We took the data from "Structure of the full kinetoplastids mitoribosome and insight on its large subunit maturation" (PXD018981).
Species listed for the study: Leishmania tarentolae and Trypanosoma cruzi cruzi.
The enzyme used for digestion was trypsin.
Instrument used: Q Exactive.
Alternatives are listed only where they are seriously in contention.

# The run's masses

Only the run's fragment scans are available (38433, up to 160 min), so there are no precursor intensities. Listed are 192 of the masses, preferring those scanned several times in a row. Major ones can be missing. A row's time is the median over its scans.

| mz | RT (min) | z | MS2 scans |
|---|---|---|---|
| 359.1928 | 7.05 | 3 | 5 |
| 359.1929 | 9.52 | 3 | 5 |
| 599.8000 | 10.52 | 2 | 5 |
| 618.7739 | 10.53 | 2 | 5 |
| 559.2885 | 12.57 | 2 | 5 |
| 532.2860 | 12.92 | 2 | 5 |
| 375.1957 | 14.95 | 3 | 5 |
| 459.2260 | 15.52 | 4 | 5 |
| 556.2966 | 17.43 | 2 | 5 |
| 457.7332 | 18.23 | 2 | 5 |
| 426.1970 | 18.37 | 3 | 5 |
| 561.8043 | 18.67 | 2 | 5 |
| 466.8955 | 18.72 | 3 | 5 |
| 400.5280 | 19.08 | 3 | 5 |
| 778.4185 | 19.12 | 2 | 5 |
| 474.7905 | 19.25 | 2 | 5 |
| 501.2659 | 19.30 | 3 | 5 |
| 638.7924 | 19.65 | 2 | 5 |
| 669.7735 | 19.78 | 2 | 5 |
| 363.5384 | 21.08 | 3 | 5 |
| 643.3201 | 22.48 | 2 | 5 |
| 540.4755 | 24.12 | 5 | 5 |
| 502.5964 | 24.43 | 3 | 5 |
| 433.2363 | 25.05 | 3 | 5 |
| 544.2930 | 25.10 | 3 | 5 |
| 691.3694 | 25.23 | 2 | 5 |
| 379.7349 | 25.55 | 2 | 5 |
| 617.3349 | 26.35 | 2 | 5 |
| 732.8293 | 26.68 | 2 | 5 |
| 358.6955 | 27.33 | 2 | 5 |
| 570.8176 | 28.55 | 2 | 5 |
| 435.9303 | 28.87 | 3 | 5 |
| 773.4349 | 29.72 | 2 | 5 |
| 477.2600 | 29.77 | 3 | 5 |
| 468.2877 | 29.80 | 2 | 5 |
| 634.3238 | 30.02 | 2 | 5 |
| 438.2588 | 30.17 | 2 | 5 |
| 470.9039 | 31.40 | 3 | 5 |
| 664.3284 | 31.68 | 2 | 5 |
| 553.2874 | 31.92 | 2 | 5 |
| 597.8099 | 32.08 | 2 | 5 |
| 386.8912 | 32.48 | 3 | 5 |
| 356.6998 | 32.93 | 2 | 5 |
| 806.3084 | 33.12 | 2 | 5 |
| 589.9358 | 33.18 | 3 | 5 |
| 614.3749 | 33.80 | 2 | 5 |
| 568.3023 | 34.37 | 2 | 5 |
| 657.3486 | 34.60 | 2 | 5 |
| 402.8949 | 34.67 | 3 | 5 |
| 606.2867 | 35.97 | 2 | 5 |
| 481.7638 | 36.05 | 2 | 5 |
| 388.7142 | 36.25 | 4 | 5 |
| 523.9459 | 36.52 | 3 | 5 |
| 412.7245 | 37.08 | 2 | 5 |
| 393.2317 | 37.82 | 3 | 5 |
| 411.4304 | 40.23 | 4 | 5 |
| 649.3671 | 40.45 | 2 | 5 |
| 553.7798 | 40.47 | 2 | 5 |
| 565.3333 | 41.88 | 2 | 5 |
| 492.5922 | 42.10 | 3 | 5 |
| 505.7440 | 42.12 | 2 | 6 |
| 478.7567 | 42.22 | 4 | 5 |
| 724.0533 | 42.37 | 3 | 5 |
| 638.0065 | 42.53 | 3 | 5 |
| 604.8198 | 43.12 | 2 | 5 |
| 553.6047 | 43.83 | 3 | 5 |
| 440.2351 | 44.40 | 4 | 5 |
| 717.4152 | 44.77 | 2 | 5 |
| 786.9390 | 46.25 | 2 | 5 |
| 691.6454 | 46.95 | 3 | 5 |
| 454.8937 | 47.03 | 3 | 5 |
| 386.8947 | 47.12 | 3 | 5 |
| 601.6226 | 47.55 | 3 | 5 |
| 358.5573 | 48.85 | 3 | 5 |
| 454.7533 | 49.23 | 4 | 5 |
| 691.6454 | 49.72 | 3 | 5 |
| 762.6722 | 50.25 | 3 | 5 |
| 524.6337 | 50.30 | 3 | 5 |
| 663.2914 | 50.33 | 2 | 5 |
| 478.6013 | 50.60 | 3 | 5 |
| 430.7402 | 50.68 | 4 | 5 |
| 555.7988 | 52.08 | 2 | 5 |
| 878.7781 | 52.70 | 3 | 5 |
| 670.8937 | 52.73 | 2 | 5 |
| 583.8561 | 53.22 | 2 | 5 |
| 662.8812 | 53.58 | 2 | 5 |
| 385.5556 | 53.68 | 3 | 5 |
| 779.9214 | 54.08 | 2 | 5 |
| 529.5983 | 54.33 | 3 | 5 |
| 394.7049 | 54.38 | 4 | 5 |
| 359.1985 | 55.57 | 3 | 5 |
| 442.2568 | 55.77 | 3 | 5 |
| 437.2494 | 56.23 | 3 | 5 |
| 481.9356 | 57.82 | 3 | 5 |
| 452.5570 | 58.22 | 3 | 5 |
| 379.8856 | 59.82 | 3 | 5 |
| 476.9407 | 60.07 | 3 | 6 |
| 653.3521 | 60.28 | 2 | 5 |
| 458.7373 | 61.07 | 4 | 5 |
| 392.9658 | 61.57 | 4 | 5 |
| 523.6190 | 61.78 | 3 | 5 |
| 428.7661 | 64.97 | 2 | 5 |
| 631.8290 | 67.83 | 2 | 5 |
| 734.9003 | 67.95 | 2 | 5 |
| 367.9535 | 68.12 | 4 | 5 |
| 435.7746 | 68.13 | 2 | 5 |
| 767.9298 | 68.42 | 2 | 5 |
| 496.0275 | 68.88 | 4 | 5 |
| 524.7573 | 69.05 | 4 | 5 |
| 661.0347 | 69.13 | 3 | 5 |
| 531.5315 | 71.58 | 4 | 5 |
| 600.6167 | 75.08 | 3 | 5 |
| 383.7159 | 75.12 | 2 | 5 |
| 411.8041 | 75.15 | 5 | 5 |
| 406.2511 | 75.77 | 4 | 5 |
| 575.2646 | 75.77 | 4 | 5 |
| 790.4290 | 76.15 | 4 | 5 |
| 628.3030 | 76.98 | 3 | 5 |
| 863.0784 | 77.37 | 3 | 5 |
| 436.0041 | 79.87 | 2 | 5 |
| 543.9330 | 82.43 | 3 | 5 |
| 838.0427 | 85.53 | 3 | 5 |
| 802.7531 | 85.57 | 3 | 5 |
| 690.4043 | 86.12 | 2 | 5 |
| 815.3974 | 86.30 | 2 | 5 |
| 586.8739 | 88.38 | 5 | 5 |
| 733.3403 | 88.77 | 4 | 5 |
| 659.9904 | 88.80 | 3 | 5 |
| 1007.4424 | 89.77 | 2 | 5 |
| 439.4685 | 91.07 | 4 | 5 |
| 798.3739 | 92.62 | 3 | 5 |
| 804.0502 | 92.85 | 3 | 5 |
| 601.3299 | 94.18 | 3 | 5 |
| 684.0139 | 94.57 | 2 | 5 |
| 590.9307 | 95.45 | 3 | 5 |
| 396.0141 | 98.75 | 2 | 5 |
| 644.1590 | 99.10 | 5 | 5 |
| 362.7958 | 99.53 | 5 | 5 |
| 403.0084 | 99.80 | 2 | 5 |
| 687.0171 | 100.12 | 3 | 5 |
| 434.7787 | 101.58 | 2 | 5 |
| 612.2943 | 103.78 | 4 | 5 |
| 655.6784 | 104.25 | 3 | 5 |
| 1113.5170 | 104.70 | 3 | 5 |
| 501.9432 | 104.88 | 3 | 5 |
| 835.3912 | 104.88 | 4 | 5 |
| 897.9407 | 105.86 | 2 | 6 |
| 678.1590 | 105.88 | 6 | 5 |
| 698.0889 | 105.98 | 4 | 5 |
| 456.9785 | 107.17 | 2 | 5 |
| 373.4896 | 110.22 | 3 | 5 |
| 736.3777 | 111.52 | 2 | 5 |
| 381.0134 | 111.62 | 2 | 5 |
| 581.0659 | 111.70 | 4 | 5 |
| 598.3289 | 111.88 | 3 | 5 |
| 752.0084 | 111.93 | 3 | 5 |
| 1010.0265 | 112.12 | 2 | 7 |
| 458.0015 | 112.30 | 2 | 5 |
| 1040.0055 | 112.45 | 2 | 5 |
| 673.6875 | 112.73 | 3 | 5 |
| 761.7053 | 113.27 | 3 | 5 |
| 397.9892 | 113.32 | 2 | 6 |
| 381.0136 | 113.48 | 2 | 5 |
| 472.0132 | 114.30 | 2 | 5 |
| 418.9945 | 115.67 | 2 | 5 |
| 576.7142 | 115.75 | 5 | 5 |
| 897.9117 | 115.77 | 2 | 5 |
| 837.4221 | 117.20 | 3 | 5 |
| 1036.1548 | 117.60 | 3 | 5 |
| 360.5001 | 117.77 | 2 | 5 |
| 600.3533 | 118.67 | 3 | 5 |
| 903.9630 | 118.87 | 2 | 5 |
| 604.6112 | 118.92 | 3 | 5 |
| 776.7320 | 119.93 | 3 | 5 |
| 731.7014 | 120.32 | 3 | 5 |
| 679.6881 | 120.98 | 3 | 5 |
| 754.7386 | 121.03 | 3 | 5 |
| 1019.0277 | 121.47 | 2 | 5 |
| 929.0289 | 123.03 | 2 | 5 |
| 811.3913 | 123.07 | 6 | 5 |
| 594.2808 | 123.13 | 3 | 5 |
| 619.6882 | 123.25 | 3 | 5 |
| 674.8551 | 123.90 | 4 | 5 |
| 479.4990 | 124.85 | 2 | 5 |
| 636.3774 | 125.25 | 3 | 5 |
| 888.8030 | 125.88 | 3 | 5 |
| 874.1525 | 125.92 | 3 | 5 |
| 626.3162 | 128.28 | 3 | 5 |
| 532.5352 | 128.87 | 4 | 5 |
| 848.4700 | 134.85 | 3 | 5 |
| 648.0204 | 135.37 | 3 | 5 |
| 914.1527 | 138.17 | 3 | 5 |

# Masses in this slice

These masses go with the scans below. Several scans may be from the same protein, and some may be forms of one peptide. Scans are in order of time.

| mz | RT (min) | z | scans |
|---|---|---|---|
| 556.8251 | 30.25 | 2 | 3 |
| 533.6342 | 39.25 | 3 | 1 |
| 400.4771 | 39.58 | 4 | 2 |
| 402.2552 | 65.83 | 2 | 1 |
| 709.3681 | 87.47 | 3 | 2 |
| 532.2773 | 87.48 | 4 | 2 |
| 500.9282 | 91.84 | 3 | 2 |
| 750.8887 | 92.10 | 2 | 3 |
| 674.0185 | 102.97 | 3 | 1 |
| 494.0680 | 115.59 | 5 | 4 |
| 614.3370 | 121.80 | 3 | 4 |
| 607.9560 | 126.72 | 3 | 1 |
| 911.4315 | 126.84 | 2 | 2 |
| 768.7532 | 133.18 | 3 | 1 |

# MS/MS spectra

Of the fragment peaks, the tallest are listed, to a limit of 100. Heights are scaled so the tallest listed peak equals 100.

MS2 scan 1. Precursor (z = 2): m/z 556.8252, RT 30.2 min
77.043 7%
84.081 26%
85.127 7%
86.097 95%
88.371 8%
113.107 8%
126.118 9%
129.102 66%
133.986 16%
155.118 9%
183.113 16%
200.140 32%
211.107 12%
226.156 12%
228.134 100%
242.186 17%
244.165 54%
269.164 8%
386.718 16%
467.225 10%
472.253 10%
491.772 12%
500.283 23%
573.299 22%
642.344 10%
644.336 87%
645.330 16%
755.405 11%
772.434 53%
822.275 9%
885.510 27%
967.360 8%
Explained peaks: y2 244.165; y4 472.253; y5 573.299; y6 644.336; y7 772.434; y7++ 386.718; y8 885.510; y9++ 500.283; b2 228.134; y1-H2O 129.102; y2-H2O 226.156; y7-NH3 755.405; y9-NH3++ 491.772; b2-NH3 211.107; a2 200.140; LK internal 242.186; immonium K-NH3 84.081; immonium L/I 86.097
Sequence: INLKATNNPK [near certain]
Protein: Small ribosomal subunit protein uS5 C-terminal domain-containing protein (C3747_40g133, A0A2V2V3D5, Trypanosoma cruzi)

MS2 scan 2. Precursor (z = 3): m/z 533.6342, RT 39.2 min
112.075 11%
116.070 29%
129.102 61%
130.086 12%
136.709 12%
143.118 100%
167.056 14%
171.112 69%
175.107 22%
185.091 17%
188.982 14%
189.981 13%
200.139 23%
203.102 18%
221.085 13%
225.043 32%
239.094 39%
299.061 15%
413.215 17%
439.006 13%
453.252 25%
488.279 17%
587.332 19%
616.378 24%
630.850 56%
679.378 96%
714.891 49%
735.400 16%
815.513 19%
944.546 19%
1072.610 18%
Explained peaks: y4 488.279; y5 616.378; y7 815.513; y8 944.546; y9 1072.610; y10++ 587.332; y11++ 630.850; y12++ 679.378; y12+++ 453.252; y13++ 714.891; b2 171.112; a2 143.118; PS internal 185.091; AK internal 200.139
Sequence: AVAPSTQEAKKEAIR [near certain]
Protein: Small ribosomal subunit protein uS5 C-terminal domain-containing protein (C3747_40g133, A0A2V2V3D5, Trypanosoma cruzi)

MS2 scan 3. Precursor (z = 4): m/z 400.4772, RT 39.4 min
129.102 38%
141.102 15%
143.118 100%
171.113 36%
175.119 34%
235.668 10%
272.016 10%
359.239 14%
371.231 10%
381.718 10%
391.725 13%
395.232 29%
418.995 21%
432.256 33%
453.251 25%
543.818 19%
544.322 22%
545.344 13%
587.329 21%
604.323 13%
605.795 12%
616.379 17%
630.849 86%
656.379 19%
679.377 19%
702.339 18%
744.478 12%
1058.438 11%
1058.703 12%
Same neutral mass as scan 2, at another charge and at about the same time. Recurring here: scan 2's b2, y5, y10++, y11++, y12++ and y12+++.
Explained peaks: y1 175.119; y3 359.239; y5 616.379; y6 744.478; y10++ 587.329; y11++ 630.849; y12++ 679.377; y12+++ 453.251; b2 171.113; a2 143.118
Sequence: AVAPSTQEAKKEAIR [near certain]
Protein: Small ribosomal subunit protein uS5 C-terminal domain-containing protein (C3747_40g133, A0A2V2V3D5, Trypanosoma cruzi)

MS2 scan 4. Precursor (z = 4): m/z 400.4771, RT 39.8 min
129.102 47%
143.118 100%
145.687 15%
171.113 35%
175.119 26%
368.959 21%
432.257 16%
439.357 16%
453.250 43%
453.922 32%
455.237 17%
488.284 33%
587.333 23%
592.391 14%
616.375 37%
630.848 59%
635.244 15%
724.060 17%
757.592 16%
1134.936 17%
The same precursor as scan 3 and at about the same time. The peaks in common include that scan's b2, y1, y5, y10++, y11++ and y12+++.
Explained peaks: y1 175.119; y4 488.284; y5 616.375; y10++ 587.333; y11++ 630.848; y12+++ 453.250; b2 171.113; a2 143.118
Sequence: AVAPSTQEAKKEAIR [near certain]
Protein: Small ribosomal subunit protein uS5 C-terminal domain-containing protein (C3747_40g133, A0A2V2V3D5, Trypanosoma cruzi)

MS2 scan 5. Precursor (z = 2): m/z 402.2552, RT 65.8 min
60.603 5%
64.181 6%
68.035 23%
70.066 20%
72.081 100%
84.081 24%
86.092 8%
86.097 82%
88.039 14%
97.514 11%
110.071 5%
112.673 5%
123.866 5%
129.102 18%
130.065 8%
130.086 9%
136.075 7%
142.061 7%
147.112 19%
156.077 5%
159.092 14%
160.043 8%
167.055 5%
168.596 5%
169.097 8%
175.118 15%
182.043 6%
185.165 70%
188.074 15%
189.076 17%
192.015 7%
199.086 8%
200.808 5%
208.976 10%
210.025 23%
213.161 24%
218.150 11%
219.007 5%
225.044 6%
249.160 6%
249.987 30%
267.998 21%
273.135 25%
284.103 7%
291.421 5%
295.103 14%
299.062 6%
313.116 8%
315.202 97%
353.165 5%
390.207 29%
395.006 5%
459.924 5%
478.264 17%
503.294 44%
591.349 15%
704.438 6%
Explained peaks: y1 147.112; y2 218.150; y3 315.202; y4 478.264; y5 591.349; y6 704.438; b2 213.161; y1-H2O 129.102; y1-NH3 130.086; a2 185.165; PA internal 169.097; immonium P 70.066; immonium V 72.081; immonium K-NH3 84.081; immonium L/I 86.097; immonium Y 136.075
Sequence: VLLYPAK [near certain]
Protein: Small ribosomal subunit protein uS5 C-terminal domain-containing protein (C3747_40g133, A0A2V2V3D5, Trypanosoma cruzi)

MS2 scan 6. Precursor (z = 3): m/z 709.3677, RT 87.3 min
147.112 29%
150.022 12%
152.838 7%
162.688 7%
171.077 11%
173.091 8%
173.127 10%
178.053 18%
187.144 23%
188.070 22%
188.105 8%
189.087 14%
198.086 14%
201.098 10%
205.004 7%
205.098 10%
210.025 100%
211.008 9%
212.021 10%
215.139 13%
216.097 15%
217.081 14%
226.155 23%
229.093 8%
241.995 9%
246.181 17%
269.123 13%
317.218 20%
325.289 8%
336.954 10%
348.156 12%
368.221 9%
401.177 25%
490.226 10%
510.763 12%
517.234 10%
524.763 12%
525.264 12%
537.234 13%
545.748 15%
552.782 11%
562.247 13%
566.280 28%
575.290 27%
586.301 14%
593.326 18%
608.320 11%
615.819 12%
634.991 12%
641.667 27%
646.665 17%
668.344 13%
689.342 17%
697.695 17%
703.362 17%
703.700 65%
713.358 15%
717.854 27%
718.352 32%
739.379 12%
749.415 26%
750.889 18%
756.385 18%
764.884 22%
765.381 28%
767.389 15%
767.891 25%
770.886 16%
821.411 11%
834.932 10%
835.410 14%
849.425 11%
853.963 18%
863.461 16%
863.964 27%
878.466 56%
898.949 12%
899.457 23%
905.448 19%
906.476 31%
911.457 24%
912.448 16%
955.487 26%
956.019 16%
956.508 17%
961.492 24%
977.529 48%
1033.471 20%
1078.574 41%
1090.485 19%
Explained peaks: y1 147.112; y2 246.181; y3 317.218; y5 593.326; y7 749.415; y8 878.466; y9 977.529; y10 1078.574; y11++ 608.320; y14++ 750.889; y16++ 863.461; b2 173.091; b4 401.177; b7 713.358; b9 911.457; b10++ 524.763; b11++ 575.290; b13++ 689.342; b14++ 717.854; b15++ 767.389; b17++ 905.448; b3-H2O 269.123; b11-H2O++ 566.280; b12-H2O++ 615.819; parent-H2O+++ 703.362; parent-NH3+++ 703.700; FEA internal 348.156; b10++ isotope 525.264; b14++ isotope 718.352; b15++ isotope 767.891; y16++ isotope 863.964
Sequence: ATNNPKSPTHTVEGVFEAVK [near certain]
Protein: Small ribosomal subunit protein uS5 C-terminal domain-containing protein (C3747_40g133, A0A2V2V3D5, Trypanosoma cruzi)

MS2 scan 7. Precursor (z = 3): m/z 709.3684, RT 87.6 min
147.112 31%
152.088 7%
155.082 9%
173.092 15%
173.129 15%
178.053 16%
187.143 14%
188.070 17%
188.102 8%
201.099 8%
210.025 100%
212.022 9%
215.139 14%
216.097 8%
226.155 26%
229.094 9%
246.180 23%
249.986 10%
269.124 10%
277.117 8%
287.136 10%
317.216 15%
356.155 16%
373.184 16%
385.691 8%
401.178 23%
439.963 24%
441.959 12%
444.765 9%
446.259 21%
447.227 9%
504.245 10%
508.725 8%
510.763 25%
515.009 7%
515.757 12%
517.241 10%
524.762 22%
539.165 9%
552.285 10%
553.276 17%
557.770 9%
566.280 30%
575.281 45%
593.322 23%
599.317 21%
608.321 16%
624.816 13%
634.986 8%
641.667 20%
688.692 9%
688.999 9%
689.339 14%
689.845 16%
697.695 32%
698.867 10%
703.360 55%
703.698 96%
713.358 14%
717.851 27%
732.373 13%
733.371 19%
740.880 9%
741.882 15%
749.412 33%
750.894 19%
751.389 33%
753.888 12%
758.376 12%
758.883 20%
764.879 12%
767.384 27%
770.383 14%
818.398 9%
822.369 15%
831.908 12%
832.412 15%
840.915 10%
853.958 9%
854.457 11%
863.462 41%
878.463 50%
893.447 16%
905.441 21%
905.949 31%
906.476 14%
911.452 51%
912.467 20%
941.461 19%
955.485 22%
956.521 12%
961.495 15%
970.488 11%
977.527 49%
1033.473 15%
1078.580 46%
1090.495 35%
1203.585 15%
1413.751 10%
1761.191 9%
Same precursor as scan 6 and at about the same time. Shared peaks include that scan's y5, y7, y8, y9, y10, y11++, y14++ and y16++.
Explained peaks: y1 147.112; y2 246.180; y3 317.216; y4 446.259; y5 593.322; y7 749.412; y8 878.463; y9 977.527; y10 1078.580; y11++ 608.321; y13 1413.751; y14++ 750.894; y16++ 863.462; b2 173.092; b3 287.136; b4 401.178; b7 713.358; b9 911.452; b10++ 524.762; b11++ 575.281; b12++ 624.816; b13++ 689.339; b14++ 717.851; b15++ 767.384; b16++ 840.915; b17++ 905.441; y11-H2O++ 599.317; y13-NH3++ 698.867; y14-H2O++ 741.882; y16-H2O++ 854.457; b2-H2O 155.082; b3-H2O 269.124; b9-H2O 893.447; b9-H2O++ 447.227; b10-H2O++ 515.757; b11-H2O++ 566.280; b15-H2O++ 758.376; b15-NH3++ 758.883; b16-H2O++ 831.908; b16-NH3++ 832.412; a4 373.184; parent-H2O+++ 703.360; parent-NH3+++ 703.698; TN-CO internal 188.102; NN-CO internal 201.099; TN internal 216.097; PK internal 226.155; NN internal 229.094; FE internal 277.117; b13++ isotope 689.845; y14++ isotope 751.389; b17++ isotope 905.949
Sequence: ATNNPKSPTHTVEGVFEAVK [near certain]
Protein: Small ribosomal subunit protein uS5 C-terminal domain-containing protein (C3747_40g133, A0A2V2V3D5, Trypanosoma cruzi)

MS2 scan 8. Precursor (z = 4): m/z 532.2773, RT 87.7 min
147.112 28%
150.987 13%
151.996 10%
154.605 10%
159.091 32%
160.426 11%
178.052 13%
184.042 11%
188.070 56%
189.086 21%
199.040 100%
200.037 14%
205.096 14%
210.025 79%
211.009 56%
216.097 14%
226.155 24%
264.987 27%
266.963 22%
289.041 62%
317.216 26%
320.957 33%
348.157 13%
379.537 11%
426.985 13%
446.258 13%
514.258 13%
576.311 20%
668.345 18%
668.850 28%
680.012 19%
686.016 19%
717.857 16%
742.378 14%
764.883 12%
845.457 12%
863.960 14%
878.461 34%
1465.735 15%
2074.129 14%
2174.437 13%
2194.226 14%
Same neutral mass as scan 6, at another charge and at about the same time. Shared peaks include scan 6's b14++, y1, y3 and y8.
Explained peaks: y1 147.112; y3 317.216; y4 446.258; y8 878.461; b14++ 717.857; y5-NH3 576.311; y14-NH3++ 742.378
Sequence: ATNNPKSPTHTVEGVFEAVK [very likely]
Protein: Small ribosomal subunit protein uS5 C-terminal domain-containing protein (C3747_40g133, A0A2V2V3D5, Trypanosoma cruzi)

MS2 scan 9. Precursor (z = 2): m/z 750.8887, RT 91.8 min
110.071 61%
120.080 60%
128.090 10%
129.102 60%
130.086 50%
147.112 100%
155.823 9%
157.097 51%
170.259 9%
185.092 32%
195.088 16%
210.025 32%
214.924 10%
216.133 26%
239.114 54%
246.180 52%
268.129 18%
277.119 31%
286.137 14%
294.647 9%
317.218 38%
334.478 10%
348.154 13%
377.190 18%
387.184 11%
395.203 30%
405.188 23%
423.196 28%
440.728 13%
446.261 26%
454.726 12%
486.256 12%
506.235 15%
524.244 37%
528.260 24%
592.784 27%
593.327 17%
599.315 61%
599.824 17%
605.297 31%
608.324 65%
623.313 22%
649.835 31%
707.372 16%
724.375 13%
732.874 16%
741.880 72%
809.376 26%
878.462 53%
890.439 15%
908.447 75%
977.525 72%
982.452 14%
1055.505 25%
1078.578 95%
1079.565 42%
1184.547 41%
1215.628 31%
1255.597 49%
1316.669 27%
Relative to scan 8, this peptide measures about 625.32 Da lighter. The peaks in common include that scan's y1, y3, y4 and y8. Moved by the same mass, divided by the ion's charge: that scan's b14++ to 405.188 (b8++ here).
Explained peaks: y1 147.112; y2 246.180; y3 317.218; y4 446.261; y5 593.327; y8 878.462; y9 977.525; y10 1078.578; y11 1215.628; y11++ 608.324; y12 1316.669; y13++ 707.372; b2 185.092; b3 286.137; b4 423.196; b5 524.244; b6 623.313; b8 809.376; b8++ 405.188; b9 908.447; b9++ 454.726; b10 1055.505; b10++ 528.260; b11 1184.547; b11++ 592.784; b12 1255.597; y1-H2O 129.102; y1-NH3 130.086; y11-H2O++ 599.315; y12-H2O++ 649.835; b3-H2O 268.129; b5-H2O 506.235; b6-H2O 605.297; b9-H2O 890.439; a2 157.097; a4 395.203; parent-H2O++ 741.880; TH internal 239.114; FE internal 277.119; FEA internal 348.154; TVEG internal 387.184; immonium H 110.071; immonium F 120.080
Sequence: SPTHTVEGVFEAVK [near certain]
Protein: Small ribosomal subunit protein uS5 C-terminal domain-containing protein (C3747_40g133, A0A2V2V3D5, Trypanosoma cruzi)

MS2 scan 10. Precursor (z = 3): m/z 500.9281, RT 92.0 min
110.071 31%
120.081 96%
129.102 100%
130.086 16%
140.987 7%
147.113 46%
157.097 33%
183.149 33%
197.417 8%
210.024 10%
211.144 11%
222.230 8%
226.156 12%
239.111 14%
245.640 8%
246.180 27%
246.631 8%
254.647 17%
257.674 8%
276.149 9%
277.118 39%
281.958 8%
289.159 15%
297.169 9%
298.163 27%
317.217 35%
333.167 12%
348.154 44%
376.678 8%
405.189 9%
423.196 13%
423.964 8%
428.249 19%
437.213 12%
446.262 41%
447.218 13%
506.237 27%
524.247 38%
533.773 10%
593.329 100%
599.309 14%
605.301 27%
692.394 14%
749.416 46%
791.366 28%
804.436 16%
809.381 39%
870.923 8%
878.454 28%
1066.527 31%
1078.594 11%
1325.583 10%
Same neutral mass as scan 9, at another charge and at about the same time. Shared peaks include that scan's b8++, y1, y2, y3, y4, y5, y8 and y10.
Explained peaks: y1 147.113; y2 246.180; y3 317.217; y4 446.262; y5 593.329; y5++ 297.169; y6 692.394; y7 749.416; y8 878.454; y10 1078.594; b4 423.196; b5 524.247; b7++ 376.678; b8 809.381; b8++ 405.189; y1-H2O 129.102; y1-NH3 130.086; y4-H2O 428.249; y11-H2O++ 599.309; b5-H2O 506.237; b6-H2O 605.301; b8-H2O 791.366; a2 157.097; TH internal 239.111; FE internal 277.118; FEA internal 348.154; PTHT internal 437.213; immonium H 110.071; immonium F 120.081
Sequence: SPTHTVEGVFEAVK [near certain]
Protein: Small ribosomal subunit protein uS5 C-terminal domain-containing protein (C3747_40g133, A0A2V2V3D5, Trypanosoma cruzi)

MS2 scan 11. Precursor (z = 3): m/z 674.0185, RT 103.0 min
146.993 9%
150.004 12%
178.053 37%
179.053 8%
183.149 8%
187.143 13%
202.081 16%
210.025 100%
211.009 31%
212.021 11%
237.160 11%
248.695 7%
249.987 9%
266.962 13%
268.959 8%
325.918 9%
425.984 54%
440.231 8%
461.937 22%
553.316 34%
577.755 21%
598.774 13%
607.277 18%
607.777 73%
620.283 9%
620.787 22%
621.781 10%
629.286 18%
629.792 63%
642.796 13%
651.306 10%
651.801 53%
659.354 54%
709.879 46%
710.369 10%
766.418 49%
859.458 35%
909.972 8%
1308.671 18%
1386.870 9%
Explained peaks: y7++ 440.231; y9++ 553.316; y11++ 659.354; y12++ 709.879; y13++ 766.418; y14++ 859.458; y15++ 909.972; b2 202.081
Sequence: SNTWLTPDLIPQEHRGR [very likely]
Protein: Small ribosomal subunit protein uS5 C-terminal domain-containing protein (C3747_40g133, A0A2V2V3D5, Trypanosoma cruzi)

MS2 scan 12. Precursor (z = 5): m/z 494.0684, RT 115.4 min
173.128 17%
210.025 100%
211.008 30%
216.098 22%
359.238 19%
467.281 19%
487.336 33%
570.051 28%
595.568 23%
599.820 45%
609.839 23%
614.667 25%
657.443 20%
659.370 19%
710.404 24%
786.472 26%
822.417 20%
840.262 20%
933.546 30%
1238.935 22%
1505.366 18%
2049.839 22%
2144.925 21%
Against scan 7, this peptide measures about 340.22 Da heavier. Moved by the same mass: that scan's y1 to 487.336 (y4 here), y3 to 657.443 (y6 here), y4 to 786.472 (y7 here), y5 to 933.546 (y8 here).
Explained peaks: y3 359.238; y4 487.336; y6 657.443; y7 786.472; y8 933.546; y8++ 467.281; y11++ 609.839; y12++ 659.370
Sequence: ATNNPKSPTHTVEGVFEAVKALR [very likely]
Protein: Small ribosomal subunit protein uS5 C-terminal domain-containing protein (C3747_40g133, A0A2V2V3D5, Trypanosoma cruzi)

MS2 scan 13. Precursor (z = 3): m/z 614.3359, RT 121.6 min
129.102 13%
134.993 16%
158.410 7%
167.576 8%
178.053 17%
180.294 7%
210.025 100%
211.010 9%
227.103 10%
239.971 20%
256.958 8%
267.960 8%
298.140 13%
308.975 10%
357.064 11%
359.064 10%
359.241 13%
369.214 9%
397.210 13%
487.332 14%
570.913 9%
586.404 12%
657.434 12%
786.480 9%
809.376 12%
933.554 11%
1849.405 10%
Against scan 9, this peptide measures about 340.22 Da heavier. Shared peaks include that scan's b8. Moved by the same mass: that scan's y1 to 487.332 (y4 here), y2 to 586.404 (y5 here), y3 to 657.434 (y6 here), y4 to 786.480 (y7 here), y5 to 933.554 (y8 here).
Explained peaks: y3 359.241; y4 487.332; y5 586.404; y6 657.434; y7 786.480; y8 933.554; b8 809.376
Sequence: SPTHTVEGVFEAVKALR [very likely]
Protein: Small ribosomal subunit protein uS5 C-terminal domain-containing protein (C3747_40g133, A0A2V2V3D5, Trypanosoma cruzi)

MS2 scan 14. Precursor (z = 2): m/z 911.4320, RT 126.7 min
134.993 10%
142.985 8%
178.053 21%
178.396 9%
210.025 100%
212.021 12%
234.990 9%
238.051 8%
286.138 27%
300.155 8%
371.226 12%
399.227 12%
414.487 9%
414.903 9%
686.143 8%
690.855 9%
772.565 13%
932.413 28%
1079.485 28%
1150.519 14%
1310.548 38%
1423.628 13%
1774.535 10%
Explained peaks: y8 932.413; y9 1079.485; y10 1150.519; y11 1310.548; y12 1423.628; b3 286.138; b4 399.227; a4 371.226; ADI internal 300.155
Sequence: VADILC(+57.02)AFGFQHAGC(+57.02)R [very likely]
Protein: Small ribosomal subunit protein uS5 C-terminal domain-containing protein (C3747_40g133, A0A2V2V3D5, Trypanosoma cruzi)

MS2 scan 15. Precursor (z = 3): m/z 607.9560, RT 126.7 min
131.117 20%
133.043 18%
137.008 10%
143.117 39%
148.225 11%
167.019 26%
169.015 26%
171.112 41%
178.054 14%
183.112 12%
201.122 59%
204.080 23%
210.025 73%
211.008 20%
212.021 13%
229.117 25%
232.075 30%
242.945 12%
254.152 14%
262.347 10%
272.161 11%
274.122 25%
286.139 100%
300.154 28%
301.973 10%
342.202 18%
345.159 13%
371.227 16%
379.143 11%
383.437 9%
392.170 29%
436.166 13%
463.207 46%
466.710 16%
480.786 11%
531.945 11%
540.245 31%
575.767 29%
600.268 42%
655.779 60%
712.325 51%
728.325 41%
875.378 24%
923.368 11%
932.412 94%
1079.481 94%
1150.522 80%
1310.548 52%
Same neutral mass as scan 14, at another charge and at about the same time. The peaks in common include that scan's b3, y8, y9, y10 and y11.
Explained peaks: y3 392.170; y4 463.207; y5 600.268; y6 728.325; y8 932.412; y8++ 466.710; y9 1079.481; y9++ 540.245; y10 1150.522; y10++ 575.767; y11 1310.548; y11++ 655.779; y12++ 712.325; b2 171.112; b3 286.139; a2 143.117; DI-CO internal 201.122; C(+57.02)A-CO internal 204.080; DI internal 229.117; C(+57.02)A internal 232.075; LC(+57.02) internal 274.122; ADI internal 300.154; DIL internal 342.202; LC(+57.02)A internal 345.159; C(+57.02)AF internal 379.143; C(+57.02)AFG internal 436.166; immonium C(cam) 133.043
Sequence: VADILC(+57.02)AFGFQHAGC(+57.02)R [near certain]
Protein: Small ribosomal subunit protein uS5 C-terminal domain-containing protein (C3747_40g133, A0A2V2V3D5, Trypanosoma cruzi)

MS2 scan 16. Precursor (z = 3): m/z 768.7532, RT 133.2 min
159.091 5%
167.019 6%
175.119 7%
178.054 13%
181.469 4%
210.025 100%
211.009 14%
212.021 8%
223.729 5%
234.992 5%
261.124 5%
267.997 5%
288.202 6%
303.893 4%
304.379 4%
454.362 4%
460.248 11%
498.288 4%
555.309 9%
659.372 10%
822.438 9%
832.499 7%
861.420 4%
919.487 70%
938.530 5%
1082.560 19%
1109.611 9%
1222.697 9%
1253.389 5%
Explained peaks: y1 175.119; y2 288.202; y5 659.372; y6 822.438; y7 919.487; y7++ 460.248; y8 1082.560; b8 832.499; b9++ 498.288; b10 1109.611; b10++ 555.309; b11 1222.697; YP internal 261.124
Sequence: GKVPHSLIYNIYPYLEEIR [near certain]
Protein: Small ribosomal subunit protein uS5 C-terminal domain-containing protein (C3747_40g133, A0A2V2V3D5, Trypanosoma cruzi)

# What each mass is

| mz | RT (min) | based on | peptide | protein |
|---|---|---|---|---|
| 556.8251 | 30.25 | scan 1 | INLKATNNPK | Small ribosomal subunit protein uS5 C-terminal domain-containing protein (A0A2V2V3D5) |
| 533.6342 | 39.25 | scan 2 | AVAPSTQEAKKEAIR | Small ribosomal subunit protein uS5 C-terminal domain-containing protein (A0A2V2V3D5) |
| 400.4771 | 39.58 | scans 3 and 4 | AVAPSTQEAKKEAIR | Small ribosomal subunit protein uS5 C-terminal domain-containing protein (A0A2V2V3D5) |
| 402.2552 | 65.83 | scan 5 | VLLYPAK | Small ribosomal subunit protein uS5 C-terminal domain-containing protein (A0A2V2V3D5) |
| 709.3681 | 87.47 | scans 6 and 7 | ATNNPKSPTHTVEGVFEAVK | Small ribosomal subunit protein uS5 C-terminal domain-containing protein (A0A2V2V3D5) |
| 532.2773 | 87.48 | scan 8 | ATNNPKSPTHTVEGVFEAVK | Small ribosomal subunit protein uS5 C-terminal domain-containing protein (A0A2V2V3D5) |
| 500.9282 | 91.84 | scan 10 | SPTHTVEGVFEAVK | Small ribosomal subunit protein uS5 C-terminal domain-containing protein (A0A2V2V3D5) |
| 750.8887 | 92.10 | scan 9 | SPTHTVEGVFEAVK | Small ribosomal subunit protein uS5 C-terminal domain-containing protein (A0A2V2V3D5) |
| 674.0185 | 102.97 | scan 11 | SNTWLTPDLIPQEHRGR | Small ribosomal subunit protein uS5 C-terminal domain-containing protein (A0A2V2V3D5) |
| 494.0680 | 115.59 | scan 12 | ATNNPKSPTHTVEGVFEAVKALR | Small ribosomal subunit protein uS5 C-terminal domain-containing protein (A0A2V2V3D5) |
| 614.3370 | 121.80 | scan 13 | SPTHTVEGVFEAVKALR | Small ribosomal subunit protein uS5 C-terminal domain-containing protein (A0A2V2V3D5) |
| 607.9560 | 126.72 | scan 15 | VADILC(+57.02)AFGFQHAGC(+57.02)R | Small ribosomal subunit protein uS5 C-terminal domain-containing protein (A0A2V2V3D5) |
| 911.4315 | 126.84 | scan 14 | VADILC(+57.02)AFGFQHAGC(+57.02)R | Small ribosomal subunit protein uS5 C-terminal domain-containing protein (A0A2V2V3D5) |
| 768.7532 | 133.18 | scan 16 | GKVPHSLIYNIYPYLEEIR | Small ribosomal subunit protein uS5 C-terminal domain-containing protein (A0A2V2V3D5) |

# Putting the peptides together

- Scans 1, 2, 3, 4, 5, 6, 7, 8, 9, 10, 11, 12, 13, 14, 15 and 16: 10 peptides of Small ribosomal subunit protein uS5 C-terminal domain-containing protein (C3747_40g133, A0A2V2V3D5, Trypanosoma cruzi). These scans cover residues 119-135, 181-195, 224-230, 238-280 and 290-308 of its 434 residues.